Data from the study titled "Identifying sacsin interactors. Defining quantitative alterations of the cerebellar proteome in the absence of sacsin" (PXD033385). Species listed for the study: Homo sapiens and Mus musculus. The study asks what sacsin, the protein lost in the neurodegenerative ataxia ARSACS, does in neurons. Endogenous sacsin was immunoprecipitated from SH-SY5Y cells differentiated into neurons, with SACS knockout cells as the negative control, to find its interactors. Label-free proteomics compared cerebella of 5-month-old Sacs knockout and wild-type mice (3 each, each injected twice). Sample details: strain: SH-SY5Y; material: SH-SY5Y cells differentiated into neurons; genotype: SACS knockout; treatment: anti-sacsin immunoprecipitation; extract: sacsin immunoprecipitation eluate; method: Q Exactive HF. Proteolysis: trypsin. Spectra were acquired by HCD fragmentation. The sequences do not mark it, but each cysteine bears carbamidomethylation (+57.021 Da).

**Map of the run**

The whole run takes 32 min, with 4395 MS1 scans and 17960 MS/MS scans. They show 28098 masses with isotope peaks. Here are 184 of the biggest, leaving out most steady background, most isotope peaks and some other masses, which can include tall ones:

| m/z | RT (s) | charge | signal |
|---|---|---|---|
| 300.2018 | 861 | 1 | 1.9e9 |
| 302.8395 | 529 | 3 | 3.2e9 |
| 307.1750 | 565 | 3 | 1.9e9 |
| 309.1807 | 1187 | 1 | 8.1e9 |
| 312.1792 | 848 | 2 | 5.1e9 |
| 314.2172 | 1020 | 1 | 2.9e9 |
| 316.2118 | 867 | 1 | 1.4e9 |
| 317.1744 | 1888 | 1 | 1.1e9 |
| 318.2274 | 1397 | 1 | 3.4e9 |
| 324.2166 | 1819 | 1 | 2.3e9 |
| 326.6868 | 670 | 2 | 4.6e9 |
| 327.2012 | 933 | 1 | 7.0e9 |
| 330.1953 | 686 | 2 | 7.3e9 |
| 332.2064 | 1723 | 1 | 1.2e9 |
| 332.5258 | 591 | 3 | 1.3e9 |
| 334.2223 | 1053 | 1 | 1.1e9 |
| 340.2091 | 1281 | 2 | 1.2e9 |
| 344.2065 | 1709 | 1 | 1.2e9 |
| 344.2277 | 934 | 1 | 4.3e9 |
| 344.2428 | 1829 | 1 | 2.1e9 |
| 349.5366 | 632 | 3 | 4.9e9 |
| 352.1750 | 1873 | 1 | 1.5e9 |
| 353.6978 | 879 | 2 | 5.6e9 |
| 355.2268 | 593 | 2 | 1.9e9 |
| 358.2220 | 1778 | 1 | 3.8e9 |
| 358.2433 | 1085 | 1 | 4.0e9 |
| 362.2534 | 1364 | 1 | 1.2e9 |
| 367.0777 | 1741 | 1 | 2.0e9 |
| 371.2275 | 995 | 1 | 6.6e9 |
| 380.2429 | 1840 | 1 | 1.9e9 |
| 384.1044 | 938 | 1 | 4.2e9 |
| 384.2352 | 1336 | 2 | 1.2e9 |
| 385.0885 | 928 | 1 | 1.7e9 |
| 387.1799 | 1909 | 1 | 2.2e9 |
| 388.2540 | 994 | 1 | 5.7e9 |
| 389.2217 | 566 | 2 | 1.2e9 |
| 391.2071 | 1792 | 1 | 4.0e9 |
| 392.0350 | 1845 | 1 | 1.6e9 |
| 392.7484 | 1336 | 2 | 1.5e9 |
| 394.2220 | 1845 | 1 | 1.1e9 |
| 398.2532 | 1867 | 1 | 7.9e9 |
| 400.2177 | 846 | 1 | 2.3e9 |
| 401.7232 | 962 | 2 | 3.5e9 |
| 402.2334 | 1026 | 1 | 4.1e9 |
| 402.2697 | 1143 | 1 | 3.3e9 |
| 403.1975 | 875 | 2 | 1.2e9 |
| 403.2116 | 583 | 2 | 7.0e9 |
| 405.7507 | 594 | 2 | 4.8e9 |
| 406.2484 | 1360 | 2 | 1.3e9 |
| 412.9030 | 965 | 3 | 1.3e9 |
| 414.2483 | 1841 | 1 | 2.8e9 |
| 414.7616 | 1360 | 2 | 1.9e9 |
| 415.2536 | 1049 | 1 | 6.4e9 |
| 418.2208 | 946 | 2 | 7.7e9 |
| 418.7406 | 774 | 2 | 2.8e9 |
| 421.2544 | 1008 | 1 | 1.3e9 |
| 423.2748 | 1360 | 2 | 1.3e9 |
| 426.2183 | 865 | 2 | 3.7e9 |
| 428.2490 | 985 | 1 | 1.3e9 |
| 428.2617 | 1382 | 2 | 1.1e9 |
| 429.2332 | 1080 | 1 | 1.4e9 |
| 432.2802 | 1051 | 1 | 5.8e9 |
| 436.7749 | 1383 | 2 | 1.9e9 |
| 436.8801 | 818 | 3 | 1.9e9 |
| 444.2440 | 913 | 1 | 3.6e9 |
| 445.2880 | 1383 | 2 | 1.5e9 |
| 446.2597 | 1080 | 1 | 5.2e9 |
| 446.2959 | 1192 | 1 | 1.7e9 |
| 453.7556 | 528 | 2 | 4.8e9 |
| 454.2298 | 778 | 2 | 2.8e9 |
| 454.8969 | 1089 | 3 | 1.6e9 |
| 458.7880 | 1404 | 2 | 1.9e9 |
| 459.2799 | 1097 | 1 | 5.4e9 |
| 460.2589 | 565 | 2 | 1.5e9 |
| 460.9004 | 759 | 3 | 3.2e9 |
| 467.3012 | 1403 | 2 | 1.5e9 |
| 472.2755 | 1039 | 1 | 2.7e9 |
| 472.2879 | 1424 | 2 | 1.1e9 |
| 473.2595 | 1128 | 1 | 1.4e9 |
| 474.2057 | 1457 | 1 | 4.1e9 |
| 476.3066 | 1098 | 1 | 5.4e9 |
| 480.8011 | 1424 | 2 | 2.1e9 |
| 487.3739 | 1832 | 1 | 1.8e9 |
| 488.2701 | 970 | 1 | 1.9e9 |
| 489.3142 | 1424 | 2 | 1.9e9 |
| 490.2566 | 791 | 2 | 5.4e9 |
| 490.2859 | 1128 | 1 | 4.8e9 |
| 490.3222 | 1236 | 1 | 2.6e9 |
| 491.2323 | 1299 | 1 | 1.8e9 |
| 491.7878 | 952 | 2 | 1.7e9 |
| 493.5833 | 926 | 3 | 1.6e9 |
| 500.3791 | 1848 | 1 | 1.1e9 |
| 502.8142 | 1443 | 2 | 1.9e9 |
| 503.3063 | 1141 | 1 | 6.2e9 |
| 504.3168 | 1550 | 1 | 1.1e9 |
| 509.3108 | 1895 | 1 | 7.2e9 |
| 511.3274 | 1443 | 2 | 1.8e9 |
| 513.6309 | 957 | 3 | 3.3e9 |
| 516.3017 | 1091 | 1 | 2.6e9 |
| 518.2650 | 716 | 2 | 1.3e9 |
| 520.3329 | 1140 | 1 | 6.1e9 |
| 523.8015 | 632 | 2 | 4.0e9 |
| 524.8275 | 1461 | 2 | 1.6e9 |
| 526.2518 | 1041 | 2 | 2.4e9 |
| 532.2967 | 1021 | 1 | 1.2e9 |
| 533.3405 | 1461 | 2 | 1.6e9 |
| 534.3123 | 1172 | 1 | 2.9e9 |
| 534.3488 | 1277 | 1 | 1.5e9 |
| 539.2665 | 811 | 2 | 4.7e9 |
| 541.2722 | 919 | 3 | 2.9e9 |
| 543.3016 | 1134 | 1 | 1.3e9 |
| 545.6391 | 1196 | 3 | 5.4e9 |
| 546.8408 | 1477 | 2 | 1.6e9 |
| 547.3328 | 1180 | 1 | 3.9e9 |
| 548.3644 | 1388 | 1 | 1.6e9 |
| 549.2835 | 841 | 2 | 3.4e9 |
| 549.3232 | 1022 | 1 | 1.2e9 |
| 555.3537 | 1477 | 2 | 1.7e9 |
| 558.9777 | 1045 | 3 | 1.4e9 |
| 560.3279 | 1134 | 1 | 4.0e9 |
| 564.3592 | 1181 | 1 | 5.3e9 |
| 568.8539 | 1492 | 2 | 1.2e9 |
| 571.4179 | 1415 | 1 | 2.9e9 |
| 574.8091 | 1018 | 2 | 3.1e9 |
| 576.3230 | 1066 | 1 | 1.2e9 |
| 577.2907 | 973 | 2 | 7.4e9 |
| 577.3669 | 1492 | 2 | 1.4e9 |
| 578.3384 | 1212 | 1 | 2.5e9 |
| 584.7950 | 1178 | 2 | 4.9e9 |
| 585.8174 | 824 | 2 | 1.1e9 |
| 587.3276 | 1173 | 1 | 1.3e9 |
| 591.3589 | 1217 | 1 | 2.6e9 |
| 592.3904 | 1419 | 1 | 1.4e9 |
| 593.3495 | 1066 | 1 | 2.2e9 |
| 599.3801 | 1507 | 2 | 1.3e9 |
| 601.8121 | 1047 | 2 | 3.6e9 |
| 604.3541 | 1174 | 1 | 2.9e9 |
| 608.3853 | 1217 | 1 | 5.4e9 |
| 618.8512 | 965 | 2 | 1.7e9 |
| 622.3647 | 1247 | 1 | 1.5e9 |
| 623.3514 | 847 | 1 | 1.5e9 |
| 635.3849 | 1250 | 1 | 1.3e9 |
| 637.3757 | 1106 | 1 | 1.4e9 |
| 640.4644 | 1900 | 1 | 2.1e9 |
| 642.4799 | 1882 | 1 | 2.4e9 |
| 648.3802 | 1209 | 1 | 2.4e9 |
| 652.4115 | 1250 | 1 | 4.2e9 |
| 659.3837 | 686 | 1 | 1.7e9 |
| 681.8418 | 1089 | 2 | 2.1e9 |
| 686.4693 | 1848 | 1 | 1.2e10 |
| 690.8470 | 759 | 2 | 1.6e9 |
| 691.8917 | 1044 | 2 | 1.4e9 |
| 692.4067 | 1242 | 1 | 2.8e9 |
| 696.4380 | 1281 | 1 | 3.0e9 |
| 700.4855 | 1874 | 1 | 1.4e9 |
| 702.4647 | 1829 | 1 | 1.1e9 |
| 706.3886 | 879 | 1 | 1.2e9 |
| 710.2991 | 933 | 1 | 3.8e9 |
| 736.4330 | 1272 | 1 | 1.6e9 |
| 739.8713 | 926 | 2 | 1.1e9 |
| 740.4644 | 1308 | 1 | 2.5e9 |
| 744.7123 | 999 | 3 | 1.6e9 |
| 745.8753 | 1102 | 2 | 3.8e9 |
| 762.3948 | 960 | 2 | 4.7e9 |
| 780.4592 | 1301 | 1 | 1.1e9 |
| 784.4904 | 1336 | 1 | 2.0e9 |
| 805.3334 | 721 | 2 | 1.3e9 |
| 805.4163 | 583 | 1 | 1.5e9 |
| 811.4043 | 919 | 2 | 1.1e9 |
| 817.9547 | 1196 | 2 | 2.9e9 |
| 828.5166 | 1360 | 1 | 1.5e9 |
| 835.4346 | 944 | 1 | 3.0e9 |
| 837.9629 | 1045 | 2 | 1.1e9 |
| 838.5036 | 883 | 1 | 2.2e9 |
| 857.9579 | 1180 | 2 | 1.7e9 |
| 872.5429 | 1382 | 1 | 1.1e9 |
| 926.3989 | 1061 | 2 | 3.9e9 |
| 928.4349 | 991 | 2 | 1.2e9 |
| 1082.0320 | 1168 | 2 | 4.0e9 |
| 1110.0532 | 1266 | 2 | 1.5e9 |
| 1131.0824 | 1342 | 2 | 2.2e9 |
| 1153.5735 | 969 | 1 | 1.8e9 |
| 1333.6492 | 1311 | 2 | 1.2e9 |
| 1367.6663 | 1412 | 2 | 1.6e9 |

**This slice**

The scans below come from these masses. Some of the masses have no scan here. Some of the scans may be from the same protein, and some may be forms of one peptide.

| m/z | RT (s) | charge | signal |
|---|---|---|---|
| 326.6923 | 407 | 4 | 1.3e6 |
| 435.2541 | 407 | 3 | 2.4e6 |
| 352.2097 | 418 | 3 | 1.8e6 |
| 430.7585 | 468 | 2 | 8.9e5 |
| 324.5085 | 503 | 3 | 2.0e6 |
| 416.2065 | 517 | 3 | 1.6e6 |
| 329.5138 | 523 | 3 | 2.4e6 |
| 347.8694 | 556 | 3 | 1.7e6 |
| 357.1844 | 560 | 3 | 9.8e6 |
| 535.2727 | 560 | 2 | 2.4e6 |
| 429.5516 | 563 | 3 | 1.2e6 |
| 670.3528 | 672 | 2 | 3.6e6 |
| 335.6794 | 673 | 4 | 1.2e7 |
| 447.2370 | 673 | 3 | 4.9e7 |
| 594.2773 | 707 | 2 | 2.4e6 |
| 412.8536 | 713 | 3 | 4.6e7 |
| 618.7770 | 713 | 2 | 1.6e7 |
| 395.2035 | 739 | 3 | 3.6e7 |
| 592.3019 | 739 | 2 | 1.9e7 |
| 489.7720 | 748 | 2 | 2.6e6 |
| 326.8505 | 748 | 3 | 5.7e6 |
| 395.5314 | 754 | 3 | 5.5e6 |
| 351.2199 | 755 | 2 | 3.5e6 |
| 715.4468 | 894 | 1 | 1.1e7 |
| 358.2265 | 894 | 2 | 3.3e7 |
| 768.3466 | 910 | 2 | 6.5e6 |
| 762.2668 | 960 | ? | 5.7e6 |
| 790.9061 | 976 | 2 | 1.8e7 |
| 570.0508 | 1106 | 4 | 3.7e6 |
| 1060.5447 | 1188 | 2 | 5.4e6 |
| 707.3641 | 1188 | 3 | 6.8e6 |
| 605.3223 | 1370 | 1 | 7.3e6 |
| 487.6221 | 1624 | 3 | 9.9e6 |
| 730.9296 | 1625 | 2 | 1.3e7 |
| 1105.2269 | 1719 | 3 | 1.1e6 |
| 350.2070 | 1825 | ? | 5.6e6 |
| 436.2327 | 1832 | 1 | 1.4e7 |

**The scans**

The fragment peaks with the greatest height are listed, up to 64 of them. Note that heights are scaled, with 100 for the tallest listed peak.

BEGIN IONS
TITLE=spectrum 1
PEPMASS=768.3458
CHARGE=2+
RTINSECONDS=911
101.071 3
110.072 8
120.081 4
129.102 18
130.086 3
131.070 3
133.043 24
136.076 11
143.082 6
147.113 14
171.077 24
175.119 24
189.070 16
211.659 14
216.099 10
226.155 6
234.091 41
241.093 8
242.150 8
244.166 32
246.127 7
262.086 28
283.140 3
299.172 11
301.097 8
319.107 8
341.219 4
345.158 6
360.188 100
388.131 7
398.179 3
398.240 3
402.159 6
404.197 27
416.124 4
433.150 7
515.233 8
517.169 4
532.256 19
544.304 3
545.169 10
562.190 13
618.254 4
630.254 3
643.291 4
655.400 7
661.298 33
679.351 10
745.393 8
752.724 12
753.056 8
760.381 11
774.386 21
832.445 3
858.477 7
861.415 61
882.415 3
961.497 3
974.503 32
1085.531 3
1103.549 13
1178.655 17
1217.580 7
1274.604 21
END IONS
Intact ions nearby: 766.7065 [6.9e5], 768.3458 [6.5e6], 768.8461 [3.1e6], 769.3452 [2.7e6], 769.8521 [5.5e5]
Ranked matches:
#1 CTGNELSIEQCPK [secure]
Protein: Neurotrypsin (PRSS12, P56730)
Matched peaks:
101.071 immonium Q
129.102 y1-H2O+
130.086 y1-NH3+
133.043 a1+
147.113 y1+
226.155 y2-H2O+
234.091 a2+
244.166 y2+
262.086 b2+
301.097 b3-H2O+
319.107 b3+
402.159 internal TGNE
404.197 y3+
416.124 b4-NH3+
433.150 b4+
515.233 y4-NH3+
532.256 y4+
545.169 b5-NH3+
562.190 b5+
643.291 y5-H2O+
661.298 y5+
774.386 y6+
861.415 y7+
974.503 y8+
1085.531 y9-H2O+
1103.549 y9+
1217.580 y10+
1274.604 y11+

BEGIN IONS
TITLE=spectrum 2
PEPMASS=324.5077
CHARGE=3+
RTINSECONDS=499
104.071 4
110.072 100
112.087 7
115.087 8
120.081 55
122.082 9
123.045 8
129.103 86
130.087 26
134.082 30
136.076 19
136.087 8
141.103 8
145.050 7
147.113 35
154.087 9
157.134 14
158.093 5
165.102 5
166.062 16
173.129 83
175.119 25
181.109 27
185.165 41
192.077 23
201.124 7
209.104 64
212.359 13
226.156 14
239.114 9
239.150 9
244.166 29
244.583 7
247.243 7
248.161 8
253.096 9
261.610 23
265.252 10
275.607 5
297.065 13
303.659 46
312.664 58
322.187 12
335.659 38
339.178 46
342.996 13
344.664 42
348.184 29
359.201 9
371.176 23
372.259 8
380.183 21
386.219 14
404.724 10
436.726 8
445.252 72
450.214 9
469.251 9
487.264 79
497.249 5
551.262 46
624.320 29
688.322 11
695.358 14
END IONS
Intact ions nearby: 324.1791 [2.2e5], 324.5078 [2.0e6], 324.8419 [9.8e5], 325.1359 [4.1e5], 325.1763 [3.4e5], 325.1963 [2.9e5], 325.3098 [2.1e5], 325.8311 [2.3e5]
Ranked matches:
#1 VIAHTQM[Oxidation]R [secure]
Protein: Large ribosomal subunit protein uL3 (RPL3, P39023)
Matched peaks:
110.072 immonium H
112.087 immonium R-NH3
158.093 y1-NH3+
175.119 y1+
185.165 a2+
312.664 y5-CH4SO++
322.187 internal IAH
335.659 y5-H2O++
344.664 y5++
348.184 y6-CH4SO++
371.176 y6-H2O++
380.183 y6++
404.724 y7-CH4SO++
436.726 y7++
450.214 y3+
487.264 y4-CH4SO+
551.262 y4+
624.320 y5-CH4SO+
688.322 y5+
695.358 y6-CH4SO+

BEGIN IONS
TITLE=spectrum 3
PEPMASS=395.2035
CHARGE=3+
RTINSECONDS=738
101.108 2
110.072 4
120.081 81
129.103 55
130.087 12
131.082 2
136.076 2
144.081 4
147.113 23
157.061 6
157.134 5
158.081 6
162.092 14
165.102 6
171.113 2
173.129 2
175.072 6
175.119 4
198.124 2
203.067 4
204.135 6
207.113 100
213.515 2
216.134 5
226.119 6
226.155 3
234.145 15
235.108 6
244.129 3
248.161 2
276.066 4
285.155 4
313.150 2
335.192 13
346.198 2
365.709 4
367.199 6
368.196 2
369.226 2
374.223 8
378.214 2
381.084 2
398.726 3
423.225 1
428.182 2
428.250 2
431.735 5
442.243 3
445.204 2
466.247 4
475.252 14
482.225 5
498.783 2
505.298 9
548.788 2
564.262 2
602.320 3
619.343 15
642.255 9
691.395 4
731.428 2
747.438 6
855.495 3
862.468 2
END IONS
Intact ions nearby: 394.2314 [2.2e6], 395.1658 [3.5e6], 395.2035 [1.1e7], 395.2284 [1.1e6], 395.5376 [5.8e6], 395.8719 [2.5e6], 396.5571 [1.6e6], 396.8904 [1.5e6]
Ranked matches:
#1 SFSDKNGLTSK [secure]
Protein: Galanin peptides (GAL, P22466)
Matched peaks:
101.108 immonium K
120.081 immonium F
129.103 y1-H2O+
130.087 y1-NH3+
147.113 y1+
171.113 internal GL
175.072 internal SD-CO
203.067 internal SD
207.113 a2+
216.134 y2-H2O+
234.145 y2+
235.108 b2+
244.129 internal DK
285.155 internal NGL
335.192 y3+
365.709 y7-NH3++
374.223 y7++
423.225 y8-NH3++
431.735 y8++
445.204 internal SDKN
466.247 y9-H2O++
475.252 y9++
505.298 y5+
548.788 y10++
602.320 y6-NH3+
619.343 y6+
747.438 y7+
862.468 y8+

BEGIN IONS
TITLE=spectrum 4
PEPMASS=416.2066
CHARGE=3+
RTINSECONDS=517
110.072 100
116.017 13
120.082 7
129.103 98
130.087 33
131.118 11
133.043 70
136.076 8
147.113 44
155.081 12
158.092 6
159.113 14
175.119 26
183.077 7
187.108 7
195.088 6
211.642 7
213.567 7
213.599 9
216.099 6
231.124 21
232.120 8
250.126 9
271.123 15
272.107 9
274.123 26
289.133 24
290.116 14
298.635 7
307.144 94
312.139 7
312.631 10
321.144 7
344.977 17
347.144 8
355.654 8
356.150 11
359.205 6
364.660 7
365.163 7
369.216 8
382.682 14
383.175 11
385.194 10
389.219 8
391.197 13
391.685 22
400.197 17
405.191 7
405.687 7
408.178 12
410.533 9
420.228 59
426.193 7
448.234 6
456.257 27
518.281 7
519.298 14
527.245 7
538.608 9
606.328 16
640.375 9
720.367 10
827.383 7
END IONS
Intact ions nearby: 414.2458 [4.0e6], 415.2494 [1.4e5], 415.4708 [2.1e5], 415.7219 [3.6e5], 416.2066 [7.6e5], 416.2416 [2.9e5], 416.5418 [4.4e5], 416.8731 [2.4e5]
Ranked matches:
#1 CKHTNSVICK [secure]
Protein: Protein sprouty homolog 4 (SPRY4, Q9C004)
Matched peaks:
110.072 immonium H
129.103 y1-H2O+
130.087 y1-NH3+
133.043 a1+
147.113 y1+
159.113 internal SV-CO
187.108 internal SV
213.599 b3++
216.099 internal TN
271.123 b2-H2O+
272.107 b2-NH3+
274.123 internal IC
289.133 b2+
290.116 y2-NH3+
307.144 y2+
312.139 b5-H2O++
312.631 b5-NH3++
321.144 b5++
355.654 b6-H2O++
356.150 b6-NH3++
364.660 b6++
405.191 b7-H2O++
405.687 b7-NH3++
408.178 b3-H2O+
410.533 p-NH3+++
420.228 y3+
426.193 b3+
519.298 y4+
527.245 b4+
606.328 y5+
720.367 y6+
827.383 b7+

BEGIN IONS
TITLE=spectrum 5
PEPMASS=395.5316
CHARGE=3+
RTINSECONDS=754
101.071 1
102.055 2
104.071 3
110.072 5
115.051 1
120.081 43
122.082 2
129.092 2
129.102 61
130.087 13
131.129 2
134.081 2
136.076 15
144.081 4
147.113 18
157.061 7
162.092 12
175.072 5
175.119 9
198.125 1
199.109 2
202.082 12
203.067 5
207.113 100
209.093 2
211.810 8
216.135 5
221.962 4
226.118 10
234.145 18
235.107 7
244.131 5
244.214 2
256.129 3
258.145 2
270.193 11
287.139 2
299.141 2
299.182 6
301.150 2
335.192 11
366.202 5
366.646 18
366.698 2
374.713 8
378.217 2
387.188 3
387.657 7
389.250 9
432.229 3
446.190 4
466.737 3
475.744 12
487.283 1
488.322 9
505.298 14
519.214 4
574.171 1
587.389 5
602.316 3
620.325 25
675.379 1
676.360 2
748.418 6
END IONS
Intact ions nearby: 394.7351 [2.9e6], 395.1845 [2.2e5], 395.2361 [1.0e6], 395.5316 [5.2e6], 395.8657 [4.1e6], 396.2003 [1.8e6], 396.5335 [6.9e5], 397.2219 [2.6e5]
Against scan 3, this peptide measures about 0.98 Da heavier. The peaks in common include scan 3's b2+, y1+, y2+, y3+ and y5+. Shifted by that mass, divided by the ion's charge: scan 3's y6+ to 620.325, y7+ to 748.418, y7++ to 374.713, y8++ to 432.229, y9++ to 475.744.
Ranked matches:
#1 SFSDKN[Deamidated]GLTSK [secure]
Protein: Galanin peptides (GAL, P22466)
Matched peaks:
120.081 immonium F
129.102 y1-H2O+
130.087 y1-NH3+
147.113 y1+
175.072 internal SD-CO
203.067 internal SD
207.113 a2+
216.135 y2-H2O+
234.145 y2+
235.107 b2+
244.131 internal DK
301.150 internal KN[Deamidated]G
335.192 y3+
366.202 y7-NH3++
374.713 y7++
387.188 internal N[Deamidated]GLT
432.229 y8++
446.190 internal SDKN[Deamidated]
466.737 y9-H2O++
475.744 y9++
487.283 y5-H2O+
505.298 y5+
602.316 y6-H2O+
620.325 y6+
748.418 y7+

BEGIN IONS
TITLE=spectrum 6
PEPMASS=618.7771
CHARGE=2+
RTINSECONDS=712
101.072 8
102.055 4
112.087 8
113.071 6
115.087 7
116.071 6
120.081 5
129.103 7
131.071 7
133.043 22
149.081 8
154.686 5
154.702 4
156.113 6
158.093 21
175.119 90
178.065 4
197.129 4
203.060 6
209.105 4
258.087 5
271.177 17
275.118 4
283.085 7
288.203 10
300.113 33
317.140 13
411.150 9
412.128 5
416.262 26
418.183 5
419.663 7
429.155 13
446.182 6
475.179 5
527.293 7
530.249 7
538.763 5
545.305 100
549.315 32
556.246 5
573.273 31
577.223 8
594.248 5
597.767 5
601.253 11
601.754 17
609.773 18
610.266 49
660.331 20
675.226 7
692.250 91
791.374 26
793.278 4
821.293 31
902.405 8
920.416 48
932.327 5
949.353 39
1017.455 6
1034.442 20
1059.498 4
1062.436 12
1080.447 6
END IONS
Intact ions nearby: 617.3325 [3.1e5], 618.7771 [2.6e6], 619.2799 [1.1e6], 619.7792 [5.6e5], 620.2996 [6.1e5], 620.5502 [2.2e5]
Ranked matches:
#1 CREMDEQIR [secure]
Protein: Isoform 2 of Tropomyosin alpha-3 chain (TPM3, P06753-2) (or a close relative)
Matched peaks:
101.072 immonium Q
102.055 immonium E
112.087 immonium R-NH3
133.043 a1+
158.093 y1-NH3+
175.119 y1+
271.177 y2-NH3+
288.203 y2+
300.113 b2-NH3+
317.140 b2+
411.150 b6++
416.262 y3+
418.183 a3+
429.155 b3-NH3+
446.182 b3+
475.179 b7++
527.293 y4-H2O+
530.249 y8-NH3++
538.763 y8++
545.305 y4+
577.223 b4+
609.773 p-H2O++
610.266 p-NH3++
660.331 y5+
675.226 b5-NH3+
692.250 b5+
791.374 y6+
821.293 b6+
902.405 y7-H2O+
920.416 y7+
932.327 b7-NH3+
949.353 b7+
1034.442 a8+
1059.498 y8-NH3+
1062.436 b8+

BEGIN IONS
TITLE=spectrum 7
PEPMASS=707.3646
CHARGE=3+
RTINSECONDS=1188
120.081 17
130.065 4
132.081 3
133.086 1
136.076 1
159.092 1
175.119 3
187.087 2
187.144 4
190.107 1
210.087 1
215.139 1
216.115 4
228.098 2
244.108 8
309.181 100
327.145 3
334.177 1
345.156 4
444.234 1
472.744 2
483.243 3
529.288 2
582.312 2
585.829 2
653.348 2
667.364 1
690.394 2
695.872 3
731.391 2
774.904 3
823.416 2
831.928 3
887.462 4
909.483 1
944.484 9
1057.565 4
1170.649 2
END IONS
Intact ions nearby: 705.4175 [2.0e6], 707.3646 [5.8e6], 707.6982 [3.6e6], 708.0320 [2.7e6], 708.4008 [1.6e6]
Ranked matches:
#1 GWTLNSAGYLLGPHAVGNHR [secure]
Protein: Galanin peptides (GAL, P22466)
Matched peaks:
136.076 immonium Y
159.092 immonium W
175.119 y1+
216.115 a2+
244.108 b2+
327.145 b3-H2O+
334.177 internal GYL
345.156 b3+
444.234 y8++
472.744 y9++
483.243 y4+
529.288 y10++
582.312 y5+
585.829 y11++
653.348 y6+
667.364 y12++
695.872 y13++
731.391 y14++
774.904 y15++
823.416 y16-NH3++
831.928 y16++
887.462 y8+
944.484 y9+
1057.565 y10+
1170.649 y11+

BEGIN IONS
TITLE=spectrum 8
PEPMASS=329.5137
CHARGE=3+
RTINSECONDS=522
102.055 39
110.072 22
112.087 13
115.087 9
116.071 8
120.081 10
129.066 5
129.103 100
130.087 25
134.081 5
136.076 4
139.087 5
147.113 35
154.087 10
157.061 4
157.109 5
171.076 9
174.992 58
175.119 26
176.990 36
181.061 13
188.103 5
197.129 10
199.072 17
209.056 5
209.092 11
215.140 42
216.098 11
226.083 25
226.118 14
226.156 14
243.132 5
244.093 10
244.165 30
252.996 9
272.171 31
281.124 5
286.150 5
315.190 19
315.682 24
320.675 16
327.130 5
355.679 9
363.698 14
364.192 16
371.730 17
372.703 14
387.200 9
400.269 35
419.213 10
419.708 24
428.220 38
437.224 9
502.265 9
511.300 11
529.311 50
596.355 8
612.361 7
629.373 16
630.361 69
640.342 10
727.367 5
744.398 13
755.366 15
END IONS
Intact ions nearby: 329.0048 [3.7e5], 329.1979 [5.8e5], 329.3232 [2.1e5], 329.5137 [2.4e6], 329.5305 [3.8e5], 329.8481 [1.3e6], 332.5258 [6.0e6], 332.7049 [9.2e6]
Ranked matches:
#1 LENTERPK [secure]
Protein: WD repeat and coiled-coil-containing protein (WDCP, Q9H6R7)
Matched peaks:
102.055 immonium E
112.087 immonium R-NH3
129.103 y1-H2O+
130.087 y1-NH3+
147.113 y1+
215.140 a2+
226.156 y2-H2O+
243.132 b2+
244.165 y2+
315.682 y5++
363.698 y6-H2O++
364.192 y6-NH3++
372.703 y6++
387.200 internal TER
400.269 y3+
428.220 y7-H2O++
437.224 y7++
511.300 y4-H2O+
529.311 y4+
630.361 y5+
727.367 y6-NH3+
744.398 y6+

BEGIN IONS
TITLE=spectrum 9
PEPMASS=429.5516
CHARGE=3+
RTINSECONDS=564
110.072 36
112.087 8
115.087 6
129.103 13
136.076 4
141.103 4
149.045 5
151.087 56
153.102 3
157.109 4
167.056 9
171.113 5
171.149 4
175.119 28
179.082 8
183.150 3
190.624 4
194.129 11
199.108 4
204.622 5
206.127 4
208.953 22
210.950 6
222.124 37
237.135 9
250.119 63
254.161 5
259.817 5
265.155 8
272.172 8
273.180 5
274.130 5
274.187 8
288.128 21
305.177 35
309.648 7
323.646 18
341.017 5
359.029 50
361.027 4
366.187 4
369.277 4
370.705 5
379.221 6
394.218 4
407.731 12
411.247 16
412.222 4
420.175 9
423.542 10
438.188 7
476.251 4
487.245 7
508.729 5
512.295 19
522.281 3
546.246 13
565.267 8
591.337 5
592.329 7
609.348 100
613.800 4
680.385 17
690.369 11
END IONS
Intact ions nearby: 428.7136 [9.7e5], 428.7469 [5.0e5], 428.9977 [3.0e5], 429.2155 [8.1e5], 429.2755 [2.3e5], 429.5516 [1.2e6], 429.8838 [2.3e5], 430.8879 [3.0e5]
Ranked matches:
#1 RIGCPRPNCR via the M+1 peak [probable]
Protein: Type 2 phosphatidylinositol 4,5-bisphosphate 4-phosphatase (PIP4P2, Q8N4L2)
Matched peaks:
112.087 immonium R-NH3
157.109 y1-H2O+
175.119 y1+
370.705 b6++
423.542 p-NH3+++
476.251 b8++
487.245 b4+
508.729 y8++
546.246 y4+
565.267 y9++

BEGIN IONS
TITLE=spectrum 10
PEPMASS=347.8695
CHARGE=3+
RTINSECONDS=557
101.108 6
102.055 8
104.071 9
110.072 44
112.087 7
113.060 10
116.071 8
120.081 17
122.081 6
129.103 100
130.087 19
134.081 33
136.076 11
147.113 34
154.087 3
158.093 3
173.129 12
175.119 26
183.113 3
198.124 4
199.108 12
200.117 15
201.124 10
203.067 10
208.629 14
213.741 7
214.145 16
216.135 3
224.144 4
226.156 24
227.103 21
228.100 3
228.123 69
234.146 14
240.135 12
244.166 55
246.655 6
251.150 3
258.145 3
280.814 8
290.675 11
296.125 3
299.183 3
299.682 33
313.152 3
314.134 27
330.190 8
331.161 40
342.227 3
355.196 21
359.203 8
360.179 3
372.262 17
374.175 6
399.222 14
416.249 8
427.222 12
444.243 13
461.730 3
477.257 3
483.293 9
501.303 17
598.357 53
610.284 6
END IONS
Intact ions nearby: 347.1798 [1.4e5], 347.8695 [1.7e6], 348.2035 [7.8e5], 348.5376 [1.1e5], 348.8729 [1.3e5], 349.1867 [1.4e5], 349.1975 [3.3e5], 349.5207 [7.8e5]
Ranked matches:
#1 KSDIPEKPK [secure]
Protein: Nucleolar transcription factor 1 (UBTF, P17480)
Matched peaks:
101.108 a1+
102.055 immonium E
129.103 y1-H2O+
130.087 y1-NH3+
147.113 y1+
198.124 b2-H2O+
199.108 b2-NH3+
216.135 b2+
226.156 y2-H2O+
244.166 y2+
290.675 y5-H2O++
299.682 y5++
313.152 b3-H2O+
314.134 b3-NH3+
331.161 b3+
355.196 internal PEK
372.262 y3+
416.249 a4+
427.222 b4-NH3+
444.243 b4+
483.293 y4-H2O+
501.303 y4+
598.357 y5+

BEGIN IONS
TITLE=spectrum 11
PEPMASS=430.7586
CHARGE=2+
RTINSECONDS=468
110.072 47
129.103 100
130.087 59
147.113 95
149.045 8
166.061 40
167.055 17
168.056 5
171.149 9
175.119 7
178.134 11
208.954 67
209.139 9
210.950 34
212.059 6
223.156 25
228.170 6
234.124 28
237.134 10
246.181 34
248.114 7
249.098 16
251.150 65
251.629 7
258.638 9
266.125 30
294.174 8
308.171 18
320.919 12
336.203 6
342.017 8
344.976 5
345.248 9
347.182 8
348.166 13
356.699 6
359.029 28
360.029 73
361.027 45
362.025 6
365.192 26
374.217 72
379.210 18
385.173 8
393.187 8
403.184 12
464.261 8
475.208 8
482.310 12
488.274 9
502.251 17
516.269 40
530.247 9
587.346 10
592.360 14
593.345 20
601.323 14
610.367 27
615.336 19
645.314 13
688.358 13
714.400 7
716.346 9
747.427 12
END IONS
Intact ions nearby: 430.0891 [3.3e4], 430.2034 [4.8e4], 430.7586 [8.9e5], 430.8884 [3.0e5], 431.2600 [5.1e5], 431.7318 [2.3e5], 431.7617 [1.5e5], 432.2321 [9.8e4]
Ranked matches:
#1 LHQHVVK [secure]
Protein: Type 2 phosphatidylinositol 4,5-bisphosphate 4-phosphatase (PIP4P2, Q8N4L2)
Matched peaks:
110.072 immonium H
129.103 y1-H2O+
130.087 y1-NH3+
147.113 y1+
209.139 internal HV-CO
223.156 a2+
228.170 y2-H2O+
237.134 internal HV
246.181 y2+
251.150 b2+
258.638 b4++
266.125 internal HQ
308.171 b5++
336.203 internal HVV
345.248 y3+
365.192 internal QHV
374.217 y6++
379.210 b3+
403.184 internal HQH
464.261 internal QHVV
482.310 y4+
488.274 a4+
502.251 internal HQHV
516.269 b4+
593.345 y5-NH3+
610.367 y5+
615.336 b5+
714.400 b6+
747.427 y6+

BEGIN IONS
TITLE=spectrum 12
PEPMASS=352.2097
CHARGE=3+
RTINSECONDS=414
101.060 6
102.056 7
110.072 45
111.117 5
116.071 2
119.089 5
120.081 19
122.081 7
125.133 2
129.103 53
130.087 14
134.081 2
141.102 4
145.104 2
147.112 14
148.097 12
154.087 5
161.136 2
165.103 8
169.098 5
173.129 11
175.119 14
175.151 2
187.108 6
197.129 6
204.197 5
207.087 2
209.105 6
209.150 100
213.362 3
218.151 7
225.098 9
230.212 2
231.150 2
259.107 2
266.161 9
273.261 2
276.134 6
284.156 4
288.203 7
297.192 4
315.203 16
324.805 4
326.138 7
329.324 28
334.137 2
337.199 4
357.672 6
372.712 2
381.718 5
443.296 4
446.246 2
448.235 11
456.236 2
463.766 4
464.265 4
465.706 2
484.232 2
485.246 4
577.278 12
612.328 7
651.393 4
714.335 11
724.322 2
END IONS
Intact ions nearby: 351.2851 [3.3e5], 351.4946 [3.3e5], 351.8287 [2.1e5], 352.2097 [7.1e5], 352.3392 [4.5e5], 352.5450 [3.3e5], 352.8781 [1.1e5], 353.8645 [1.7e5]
Ranked matches:
#1 KFQAHKPAK [secure]
Protein: Leydig cell tumor 10 kDa protein homolog (C19orf53, Q9UNZ5)
Matched peaks:
110.072 immonium H
120.081 immonium F
129.103 y1-H2O+
130.087 y1-NH3+
147.112 y1+
218.151 y2+
297.192 y3-H2O+
315.203 y3+
337.199 internal AHK
381.718 y7-NH3++
443.296 y4+
446.246 b8-NH3++
463.766 y8++
464.265 y8++ iso1
484.232 internal FQAH
612.328 b5+
651.393 y6+

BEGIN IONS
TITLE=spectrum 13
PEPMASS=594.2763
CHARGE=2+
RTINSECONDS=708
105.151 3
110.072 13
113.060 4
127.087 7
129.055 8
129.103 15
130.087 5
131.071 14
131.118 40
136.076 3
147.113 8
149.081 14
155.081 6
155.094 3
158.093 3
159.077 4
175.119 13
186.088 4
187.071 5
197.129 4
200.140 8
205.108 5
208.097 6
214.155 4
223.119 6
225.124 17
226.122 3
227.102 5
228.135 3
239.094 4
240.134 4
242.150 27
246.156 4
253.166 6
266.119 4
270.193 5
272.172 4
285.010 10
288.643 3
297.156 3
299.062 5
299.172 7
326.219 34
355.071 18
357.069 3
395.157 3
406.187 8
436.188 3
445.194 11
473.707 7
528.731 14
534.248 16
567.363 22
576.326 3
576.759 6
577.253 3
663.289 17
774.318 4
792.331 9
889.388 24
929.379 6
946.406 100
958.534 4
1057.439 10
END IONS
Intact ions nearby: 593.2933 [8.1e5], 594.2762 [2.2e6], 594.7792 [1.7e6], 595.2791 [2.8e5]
Ranked matches:
#1 LQGPEEQCAR [secure]
Protein: Neurotrypsin (PRSS12, P56730)
Matched peaks:
127.087 internal GP-CO
155.081 internal GP
158.093 y1-NH3+
175.119 y1+
186.088 internal QG
214.155 a2+
225.124 b2-NH3+
227.102 internal PE
242.150 b2+
246.156 y2+
299.172 b3+
406.187 y3+
436.188 y7-H2O++
445.194 y7++
473.707 y8++
528.731 y9-H2O++
534.248 y4+
663.289 y5+
774.318 y6-H2O+
792.331 y6+
889.388 y7+
929.379 y8-NH3+
946.406 y8+
1057.439 y9-NH3+

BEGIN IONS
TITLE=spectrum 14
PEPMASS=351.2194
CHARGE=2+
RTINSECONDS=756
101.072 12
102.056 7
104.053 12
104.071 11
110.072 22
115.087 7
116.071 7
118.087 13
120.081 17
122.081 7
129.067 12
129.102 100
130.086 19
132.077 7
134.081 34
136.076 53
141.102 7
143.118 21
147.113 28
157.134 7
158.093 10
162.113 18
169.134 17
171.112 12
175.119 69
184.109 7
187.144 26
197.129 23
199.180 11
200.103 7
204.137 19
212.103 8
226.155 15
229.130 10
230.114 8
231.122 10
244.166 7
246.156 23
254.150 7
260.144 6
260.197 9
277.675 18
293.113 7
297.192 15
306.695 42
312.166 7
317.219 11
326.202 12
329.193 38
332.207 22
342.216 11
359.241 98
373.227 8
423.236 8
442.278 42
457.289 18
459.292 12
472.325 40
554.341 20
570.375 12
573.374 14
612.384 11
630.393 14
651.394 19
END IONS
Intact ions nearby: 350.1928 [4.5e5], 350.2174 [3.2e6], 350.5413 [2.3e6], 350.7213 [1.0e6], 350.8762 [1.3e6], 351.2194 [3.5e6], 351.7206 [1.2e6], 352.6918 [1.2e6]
Ranked matches:
#1 AGTIIAR [secure]
Protein: Patatin-like phospholipase domain-containing protein 6 (PNPLA6, Q8IY17)
Matched peaks:
101.072 a2+
129.067 b2+
158.093 y1-NH3+
175.119 y1+
212.103 b3-H2O+
229.130 y2-NH3+
230.114 b3+
246.156 y2+
306.695 y6-H2O++
342.216 p-H2O++
359.241 y3+
472.325 y4+
573.374 y5+
612.384 y6-H2O+
630.393 y6+

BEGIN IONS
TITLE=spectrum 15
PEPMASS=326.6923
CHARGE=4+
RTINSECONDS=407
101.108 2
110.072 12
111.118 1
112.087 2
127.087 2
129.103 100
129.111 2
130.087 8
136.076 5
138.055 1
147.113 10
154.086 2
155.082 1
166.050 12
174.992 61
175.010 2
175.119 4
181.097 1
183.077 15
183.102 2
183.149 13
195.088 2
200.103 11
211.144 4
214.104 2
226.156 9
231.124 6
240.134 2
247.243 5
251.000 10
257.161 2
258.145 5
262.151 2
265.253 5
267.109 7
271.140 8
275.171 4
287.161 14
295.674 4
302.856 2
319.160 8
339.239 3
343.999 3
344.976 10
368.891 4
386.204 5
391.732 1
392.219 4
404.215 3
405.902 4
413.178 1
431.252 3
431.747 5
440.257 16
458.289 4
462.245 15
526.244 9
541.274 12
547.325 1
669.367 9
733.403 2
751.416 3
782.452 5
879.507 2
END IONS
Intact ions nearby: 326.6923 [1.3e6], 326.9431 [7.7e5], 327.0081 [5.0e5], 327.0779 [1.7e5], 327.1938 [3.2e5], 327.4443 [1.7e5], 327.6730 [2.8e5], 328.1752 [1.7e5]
Ranked matches:
#1 AQPKPLKHEQK [secure]
Protein: FMR1-interacting protein NUFIP2 (NUFIP2, Q7Z417)
Matched peaks:
101.108 immonium K
110.072 immonium H
129.103 y1-H2O+
130.087 y1-NH3+
147.113 y1+
181.097 y4+++
183.077 b2-NH3+
200.103 b2+
257.161 y2-H2O+
258.145 y2-NH3+
271.140 y4++
275.171 y2+
339.239 internal KPL
368.891 y9+++
386.204 y3-H2O+
391.732 y6++
404.215 y3+
431.252 y7-H2O++
431.747 y7-NH3++
440.257 y7++
541.274 y4+
669.367 y5+
733.403 internal PLKHEQ
782.452 y6+
879.507 y7+

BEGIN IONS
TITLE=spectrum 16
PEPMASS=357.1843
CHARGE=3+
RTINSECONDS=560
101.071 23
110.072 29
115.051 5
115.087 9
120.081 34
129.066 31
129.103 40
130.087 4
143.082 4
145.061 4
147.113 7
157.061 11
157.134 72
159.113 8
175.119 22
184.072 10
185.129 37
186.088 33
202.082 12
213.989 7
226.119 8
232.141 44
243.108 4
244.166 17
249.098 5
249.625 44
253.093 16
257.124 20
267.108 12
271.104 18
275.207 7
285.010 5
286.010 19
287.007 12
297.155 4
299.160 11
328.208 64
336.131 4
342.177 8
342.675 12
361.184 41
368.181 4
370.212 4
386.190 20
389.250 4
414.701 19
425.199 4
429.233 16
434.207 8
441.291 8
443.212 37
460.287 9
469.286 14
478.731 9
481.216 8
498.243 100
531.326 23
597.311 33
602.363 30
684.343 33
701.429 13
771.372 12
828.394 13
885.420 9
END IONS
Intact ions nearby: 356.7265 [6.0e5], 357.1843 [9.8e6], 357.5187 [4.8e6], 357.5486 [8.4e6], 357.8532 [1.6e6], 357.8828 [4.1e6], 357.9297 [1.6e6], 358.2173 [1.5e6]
Ranked matches:
#1 LAGGSSVHEGR [secure]
Protein: Neurotrypsin (PRSS12, P56730)
Matched peaks:
101.071 internal AG-CO
110.072 immonium H
115.051 internal GG
129.066 internal AG
145.061 internal GS
157.134 a2+
175.119 y1+
184.072 internal GGS-H2O
185.129 b2+
186.088 internal AGG
202.082 internal GGS
232.141 y2+
249.098 internal HE-H2O
249.625 y4++
267.108 internal HE
299.160 y5++
342.675 y6++
361.184 y3+
386.190 y7++
414.701 y8++
434.207 y9-H2O++
443.212 y9++
478.731 y10++
481.216 y4-NH3+
498.243 y4+
597.311 y5+
684.343 y6+
771.372 y7+
828.394 y8+
885.420 y9+
Likely interfering peptide: IAGQVAAANKK, 3+, precursor 357.55. Ions: y1+ 147.113, y2+ 275.207, b4+ 370.212, y3+ 389.250, y4+ 460.287, y5+ 531.326, y6+ 602.363, y7+ 701.429

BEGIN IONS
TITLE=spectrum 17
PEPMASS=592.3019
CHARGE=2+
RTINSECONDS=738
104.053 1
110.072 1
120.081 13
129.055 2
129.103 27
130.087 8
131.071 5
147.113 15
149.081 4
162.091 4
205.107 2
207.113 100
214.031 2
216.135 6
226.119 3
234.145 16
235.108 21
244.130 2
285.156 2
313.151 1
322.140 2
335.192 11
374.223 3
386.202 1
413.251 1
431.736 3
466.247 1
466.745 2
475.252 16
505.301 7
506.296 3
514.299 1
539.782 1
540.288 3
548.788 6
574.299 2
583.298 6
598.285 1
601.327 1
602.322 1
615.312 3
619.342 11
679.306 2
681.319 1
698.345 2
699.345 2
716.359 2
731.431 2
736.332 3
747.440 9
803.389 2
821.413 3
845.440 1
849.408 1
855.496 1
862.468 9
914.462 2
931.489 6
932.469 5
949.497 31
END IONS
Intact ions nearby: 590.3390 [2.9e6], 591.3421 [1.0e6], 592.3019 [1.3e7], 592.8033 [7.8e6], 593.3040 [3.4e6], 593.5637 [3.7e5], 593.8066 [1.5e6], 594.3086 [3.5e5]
Same neutral mass as scan 3, in a different charge state and at about the same time. Shared peaks include that scan's y5+, y6+, y7+, y7++, y8+, y8++, y9++ and y10++.
Ranked matches:
#1 SFSDKNGLTSK [secure]
Protein: Galanin peptides (GAL, P22466)
Matched peaks:
120.081 immonium F
129.103 y1-H2O+
130.087 y1-NH3+
147.113 y1+
207.113 a2+
216.135 y2-H2O+
234.145 y2+
235.108 b2+
244.130 internal DK
285.156 internal NGL
322.140 b3+
335.192 y3+
374.223 y7++
386.202 internal NGLT
413.251 internal KNGL
431.736 y8++
466.247 y9-H2O++
475.252 y9++
505.301 y5+
539.782 y10-H2O++
548.788 y10++
583.298 p-H2O++
601.327 y6-H2O+
602.322 y6-NH3+
619.342 y6+
679.306 b6+
736.332 b7+
747.440 y7+
821.413 a8+
845.440 y8-NH3+
849.408 b8+
862.468 y8+
931.489 y9-H2O+
932.469 y9-NH3+
949.497 y9+

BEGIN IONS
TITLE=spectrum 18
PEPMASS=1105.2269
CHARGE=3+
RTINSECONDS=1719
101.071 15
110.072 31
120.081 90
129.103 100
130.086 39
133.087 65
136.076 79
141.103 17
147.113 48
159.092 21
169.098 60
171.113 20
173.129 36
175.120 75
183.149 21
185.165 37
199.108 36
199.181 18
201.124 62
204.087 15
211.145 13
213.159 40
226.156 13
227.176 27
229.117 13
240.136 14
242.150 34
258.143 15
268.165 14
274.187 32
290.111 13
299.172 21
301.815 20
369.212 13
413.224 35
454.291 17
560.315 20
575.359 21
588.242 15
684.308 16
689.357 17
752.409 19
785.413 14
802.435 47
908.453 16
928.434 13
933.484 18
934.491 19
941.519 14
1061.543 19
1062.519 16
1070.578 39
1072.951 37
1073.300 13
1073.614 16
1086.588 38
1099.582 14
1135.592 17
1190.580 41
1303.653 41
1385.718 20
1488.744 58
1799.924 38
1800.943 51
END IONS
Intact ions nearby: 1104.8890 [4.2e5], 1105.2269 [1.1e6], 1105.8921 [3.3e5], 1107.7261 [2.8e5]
Ranked matches:
#1 QADCILIVGLGDQEPTLGQLEQMLENTAVR via the M+2 peak [probable]
Protein: Patatin-like phospholipase domain-containing protein 6 (PNPLA6, Q8IY17)
Matched peaks:
101.071 a1+
175.120 y1+
274.187 y2+
299.172 internal LGQ
369.212 internal PTLG
560.315 y5+
588.242 b5+
684.308 b6-NH3+
689.357 y6+
785.413 y7-NH3+
802.435 y7+
933.484 y8+
934.491 y8+ iso1
1061.543 y9+
1190.580 y10+
1303.653 y11+
1488.744 y13+
1799.924 y16+
1800.943 y16+ iso1

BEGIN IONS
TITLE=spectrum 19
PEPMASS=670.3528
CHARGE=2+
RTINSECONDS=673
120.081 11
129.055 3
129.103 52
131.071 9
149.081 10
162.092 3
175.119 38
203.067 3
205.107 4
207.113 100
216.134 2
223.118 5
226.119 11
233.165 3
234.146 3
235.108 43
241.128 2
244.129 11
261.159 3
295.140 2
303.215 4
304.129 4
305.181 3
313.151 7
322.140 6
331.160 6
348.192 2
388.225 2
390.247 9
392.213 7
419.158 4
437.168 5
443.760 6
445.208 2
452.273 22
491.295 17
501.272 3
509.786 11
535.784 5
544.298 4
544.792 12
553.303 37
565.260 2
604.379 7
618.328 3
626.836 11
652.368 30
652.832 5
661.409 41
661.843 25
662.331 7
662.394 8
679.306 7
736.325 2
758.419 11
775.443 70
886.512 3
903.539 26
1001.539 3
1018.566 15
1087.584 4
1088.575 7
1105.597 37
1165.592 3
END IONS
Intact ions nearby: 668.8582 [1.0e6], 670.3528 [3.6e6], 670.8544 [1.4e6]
Compared with scan 17, the neutral mass is about 156.10 Da heavier. Recurring here: that scan's b2+, b3+, b6+ and b7+. Shifted by that mass: that scan's y1+ to 303.215 (y2+ here), y2+ to 390.247 (y3+ here), y3+ to 491.295 (y4+ here), y6+ to 775.443 (y7+ here), y7+ to 903.539 (y8+ here).
Ranked matches:
#1 SFSDKNGLTSKR [secure]
Protein: Galanin peptides (GAL, P22466)
Matched peaks:
120.081 immonium F
175.119 y1+
203.067 internal SD
207.113 a2+
216.134 internal SK
235.108 b2+
244.129 internal DK
303.215 y2+
304.129 b3-H2O+
313.151 internal SDK-H2O
322.140 b3+
331.160 internal SDK
388.225 y7++
390.247 y3+
419.158 b4-H2O+
437.168 b4+
443.760 y8-NH3++
445.208 internal SDKN
452.273 y8++
491.295 y4+
501.272 y9-NH3++
509.786 y9++
544.298 y10-H2O++
544.792 y10-NH3++
553.303 y10++
565.260 b5+
604.379 y5+
618.328 y11-NH3++
626.836 y11++
661.843 p-NH3++
679.306 b6+
736.325 b7+
758.419 y7-NH3+
775.443 y7+
886.512 y8-NH3+
903.539 y8+
1001.539 y9-NH3+
1018.566 y9+
1087.584 y10-H2O+
1088.575 y10-NH3+
1105.597 y10+
1165.592 b11+

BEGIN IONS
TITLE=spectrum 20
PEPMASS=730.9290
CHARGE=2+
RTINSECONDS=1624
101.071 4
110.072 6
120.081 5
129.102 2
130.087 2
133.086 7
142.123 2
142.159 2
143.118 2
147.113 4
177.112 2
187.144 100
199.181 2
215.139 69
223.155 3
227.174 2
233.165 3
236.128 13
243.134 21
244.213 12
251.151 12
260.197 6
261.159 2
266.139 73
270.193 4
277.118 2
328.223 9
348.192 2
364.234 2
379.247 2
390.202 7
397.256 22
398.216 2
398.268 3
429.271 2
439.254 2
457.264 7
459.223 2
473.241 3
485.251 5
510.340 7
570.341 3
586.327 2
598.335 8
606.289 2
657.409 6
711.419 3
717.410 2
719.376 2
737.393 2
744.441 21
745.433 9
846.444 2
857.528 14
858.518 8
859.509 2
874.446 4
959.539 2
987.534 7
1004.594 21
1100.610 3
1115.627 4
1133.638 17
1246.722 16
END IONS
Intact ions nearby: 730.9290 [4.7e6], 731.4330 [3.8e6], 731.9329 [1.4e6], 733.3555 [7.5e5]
Ranked matches:
#1 TIIEFLSFLHLK [secure]
Protein: Galanin peptides (GAL, P22466)
Matched peaks:
110.072 immonium H
120.081 immonium F
129.102 y1-H2O+
130.087 y1-NH3+
147.113 y1+
187.144 a2+
199.181 internal II-CO
215.139 b2+
223.155 internal LH-CO
227.174 internal II
233.165 internal FL-CO
243.134 internal IE
251.151 internal LH
260.197 y2+
261.159 internal FL
277.118 internal EF
328.223 b3+
348.192 internal FLS
364.234 internal LHL
379.247 y3-H2O+
390.202 internal IEF
397.256 y3+
398.216 internal FLH
429.271 y7++
439.254 b4-H2O+
457.264 b4+
485.251 internal SFLH
510.340 y4+
586.327 b5-H2O+
657.409 y5+
744.441 y6+
857.528 y7+
1004.594 y8+
1115.627 y9-H2O+
1133.638 y9+
1246.722 y10+

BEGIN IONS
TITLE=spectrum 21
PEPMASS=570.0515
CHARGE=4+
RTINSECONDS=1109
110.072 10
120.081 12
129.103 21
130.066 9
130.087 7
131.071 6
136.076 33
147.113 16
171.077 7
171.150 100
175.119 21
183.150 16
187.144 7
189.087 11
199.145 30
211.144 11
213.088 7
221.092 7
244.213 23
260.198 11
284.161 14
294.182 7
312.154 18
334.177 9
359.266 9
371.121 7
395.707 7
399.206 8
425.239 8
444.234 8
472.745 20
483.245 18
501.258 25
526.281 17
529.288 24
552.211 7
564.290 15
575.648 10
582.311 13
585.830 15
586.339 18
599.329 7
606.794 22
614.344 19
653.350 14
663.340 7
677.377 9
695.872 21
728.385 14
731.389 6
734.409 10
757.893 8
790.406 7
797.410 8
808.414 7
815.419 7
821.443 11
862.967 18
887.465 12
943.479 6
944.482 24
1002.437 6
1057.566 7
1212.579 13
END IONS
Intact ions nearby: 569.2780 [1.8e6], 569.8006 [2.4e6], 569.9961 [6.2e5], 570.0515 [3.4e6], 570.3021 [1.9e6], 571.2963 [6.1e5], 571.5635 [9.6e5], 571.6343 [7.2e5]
Ranked matches:
#1 RGWTLNSAGYLLGPHAVGNHR via the M+1 peak [secure]
Protein: Galanin peptides (GAL, P22466)
Matched peaks:
110.072 immonium H
136.076 immonium Y
175.119 y1+
334.177 internal GYL
395.707 y7++
399.206 b7-H2O++
444.234 y8++
472.745 y9++
483.245 y4+
501.258 b4+
529.288 y10++
582.311 y5+
585.830 y11++
614.344 b5+
653.350 y6+
695.872 y13++
728.385 b6+
731.389 y14++
790.406 y7+
797.410 b7-H2O+
815.419 b7+
887.465 y8+
943.479 b9+
944.482 y9+
1057.566 y10+

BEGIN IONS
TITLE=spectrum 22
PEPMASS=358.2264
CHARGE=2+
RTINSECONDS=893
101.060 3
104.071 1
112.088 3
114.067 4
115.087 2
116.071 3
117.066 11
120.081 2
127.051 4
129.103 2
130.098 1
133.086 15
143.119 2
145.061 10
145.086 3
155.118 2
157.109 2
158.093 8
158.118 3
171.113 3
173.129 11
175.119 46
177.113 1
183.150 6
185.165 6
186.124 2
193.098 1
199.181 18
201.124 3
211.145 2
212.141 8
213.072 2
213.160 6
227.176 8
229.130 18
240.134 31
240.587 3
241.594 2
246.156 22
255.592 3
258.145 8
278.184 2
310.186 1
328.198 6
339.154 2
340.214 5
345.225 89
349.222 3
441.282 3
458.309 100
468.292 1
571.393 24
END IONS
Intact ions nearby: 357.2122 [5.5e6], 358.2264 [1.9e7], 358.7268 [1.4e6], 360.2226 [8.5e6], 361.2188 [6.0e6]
Ranked matches:
#1 GSLLVAR [probable]
Protein: V-type proton ATPase subunit S1 (ATP6AP1, Q15904)
Matched peaks:
112.088 immonium R-NH3
117.066 a2+
127.051 b2-H2O+
143.119 internal VA-CO
145.061 b2+
157.109 y1-H2O+
158.093 y1-NH3+
171.113 internal VA
173.129 internal SL-CO
175.119 y1+
185.165 internal LV-CO
199.181 internal LL-CO
201.124 internal SL
213.160 internal LV
227.176 internal LL
229.130 y2-NH3+
240.134 b3-H2O+
246.156 y2+
258.145 b3+
328.198 y3-NH3+
345.225 y3+
349.222 p-H2O++
441.282 y4-NH3+
458.309 y4+
571.393 y5+

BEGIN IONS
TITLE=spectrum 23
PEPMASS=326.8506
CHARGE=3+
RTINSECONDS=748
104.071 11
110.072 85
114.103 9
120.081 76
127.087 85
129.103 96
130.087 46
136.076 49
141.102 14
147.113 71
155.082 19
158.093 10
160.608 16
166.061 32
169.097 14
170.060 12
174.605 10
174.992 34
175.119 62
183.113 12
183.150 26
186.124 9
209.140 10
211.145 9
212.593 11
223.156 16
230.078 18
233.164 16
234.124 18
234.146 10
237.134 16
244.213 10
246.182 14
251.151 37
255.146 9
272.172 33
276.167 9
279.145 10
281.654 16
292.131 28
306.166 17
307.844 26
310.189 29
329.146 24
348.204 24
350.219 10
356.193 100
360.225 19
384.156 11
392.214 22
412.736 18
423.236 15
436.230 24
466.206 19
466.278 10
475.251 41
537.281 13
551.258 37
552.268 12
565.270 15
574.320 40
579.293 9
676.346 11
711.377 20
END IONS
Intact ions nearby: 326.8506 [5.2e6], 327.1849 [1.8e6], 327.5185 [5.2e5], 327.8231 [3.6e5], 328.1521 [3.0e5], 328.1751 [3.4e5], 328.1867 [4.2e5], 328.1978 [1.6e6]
Ranked matches:
#1 GPIHVDNVK [secure]
Protein: Neurotrypsin (PRSS12, P56730)
Matched peaks:
110.072 immonium H
127.087 a2+
129.103 y1-H2O+
130.087 y1-NH3+
147.113 y1+
155.082 b2+
246.182 y2+
307.844 y8+++
329.146 internal VDN
348.204 internal PIH
350.219 internal IHV
356.193 y6++
360.225 y3+
412.736 y7++
466.206 internal HVDN
475.251 y4+
574.320 y5+
676.346 internal PIHVDN
711.377 y6+

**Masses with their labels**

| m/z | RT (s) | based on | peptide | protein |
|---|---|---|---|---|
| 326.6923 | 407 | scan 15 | AQPKPLKHEQK | NUFIP2 |
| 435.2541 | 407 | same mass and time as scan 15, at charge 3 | AQPKPLKHEQK | NUFIP2 |
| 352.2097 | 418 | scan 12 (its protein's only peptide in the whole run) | KFQAHKPAK | C19orf53 (rests on one peptide) |
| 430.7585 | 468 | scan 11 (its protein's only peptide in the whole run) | LHQHVVK | PIP4P2 (rests on one peptide) |
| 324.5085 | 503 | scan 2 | VIAHTQM[Oxidation]R | RPL3 |
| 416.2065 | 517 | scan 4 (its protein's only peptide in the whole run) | CKHTNSVICK | SPRY4 (rests on one peptide) |
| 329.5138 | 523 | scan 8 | LENTERPK | WDCP |
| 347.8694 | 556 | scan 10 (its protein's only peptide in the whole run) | KSDIPEKPK | UBTF (rests on one peptide) |
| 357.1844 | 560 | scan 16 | LAGGSSVHEGR | PRSS12 |
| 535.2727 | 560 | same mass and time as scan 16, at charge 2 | LAGGSSVHEGR | PRSS12 |
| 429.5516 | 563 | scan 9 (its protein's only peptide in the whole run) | RIGCPRPNCR via the M+1 peak | PIP4P2 (rests on one peptide) |
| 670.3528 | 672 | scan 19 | SFSDKNGLTSKR | GAL |
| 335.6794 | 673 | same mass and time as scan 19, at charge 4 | SFSDKNGLTSKR | GAL |
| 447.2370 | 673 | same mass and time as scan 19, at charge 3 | SFSDKNGLTSKR | GAL |
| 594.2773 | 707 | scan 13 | LQGPEEQCAR | PRSS12 |
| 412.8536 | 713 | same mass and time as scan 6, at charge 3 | CREMDEQIR | TPM3 (or a close relative) |
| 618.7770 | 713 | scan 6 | CREMDEQIR | TPM3 (or a close relative) |
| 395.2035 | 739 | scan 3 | SFSDKNGLTSK | GAL |
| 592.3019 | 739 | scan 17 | SFSDKNGLTSK | GAL |
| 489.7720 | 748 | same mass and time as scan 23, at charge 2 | GPIHVDNVK | PRSS12 |
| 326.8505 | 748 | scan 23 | GPIHVDNVK | PRSS12 |
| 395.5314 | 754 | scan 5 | SFSDKN[Deamidated]GLTSK | GAL |
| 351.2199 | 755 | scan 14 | AGTIIAR | PNPLA6 |
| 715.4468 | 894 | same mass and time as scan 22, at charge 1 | GSLLVAR | ATP6AP1 |
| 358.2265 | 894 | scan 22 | GSLLVAR | ATP6AP1 |
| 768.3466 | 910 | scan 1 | CTGNELSIEQCPK | PRSS12 |
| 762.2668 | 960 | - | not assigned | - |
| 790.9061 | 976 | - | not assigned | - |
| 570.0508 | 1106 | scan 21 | RGWTLNSAGYLLGPHAVGNHR via the M+1 peak | GAL |
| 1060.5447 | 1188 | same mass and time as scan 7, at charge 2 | GWTLNSAGYLLGPHAVGNHR | GAL |
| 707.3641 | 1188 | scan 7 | GWTLNSAGYLLGPHAVGNHR | GAL |
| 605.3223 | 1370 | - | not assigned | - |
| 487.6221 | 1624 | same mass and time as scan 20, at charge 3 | TIIEFLSFLHLK | GAL |
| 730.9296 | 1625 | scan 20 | TIIEFLSFLHLK | GAL |
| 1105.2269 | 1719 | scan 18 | QADCILIVGLGDQEPTLGQLEQMLENTAVR via the M+2 peak | PNPLA6 |
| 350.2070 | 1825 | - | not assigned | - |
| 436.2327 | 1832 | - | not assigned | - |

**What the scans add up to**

- Scans 1, 13, 16 and 23: 4 peptides of Neurotrypsin (PRSS12, P56730). These scans cover residues 282-292, 349-361, 560-568 and 732-741 of its 875 residues.
- Scans 3, 5, 7, 17, 19, 20 and 21: 5 peptides of Galanin peptides (GAL, P22466). These scans cover residues 32-64 and 89-100 of its 123 residues.
- Scans 9 and 11: 2 peptides of Type 2 phosphatidylinositol 4,5-bisphosphate 4-phosphatase (PIP4P2, Q8N4L2). These scans cover residues 71-77 and 113-122 of its 257 residues.
- Scans 14 and 18: 2 peptides of Patatin-like phospholipase domain-containing protein 6 (PNPLA6, Q8IY17). These scans cover residues 535-541 and 870-899 of its 1375 residues.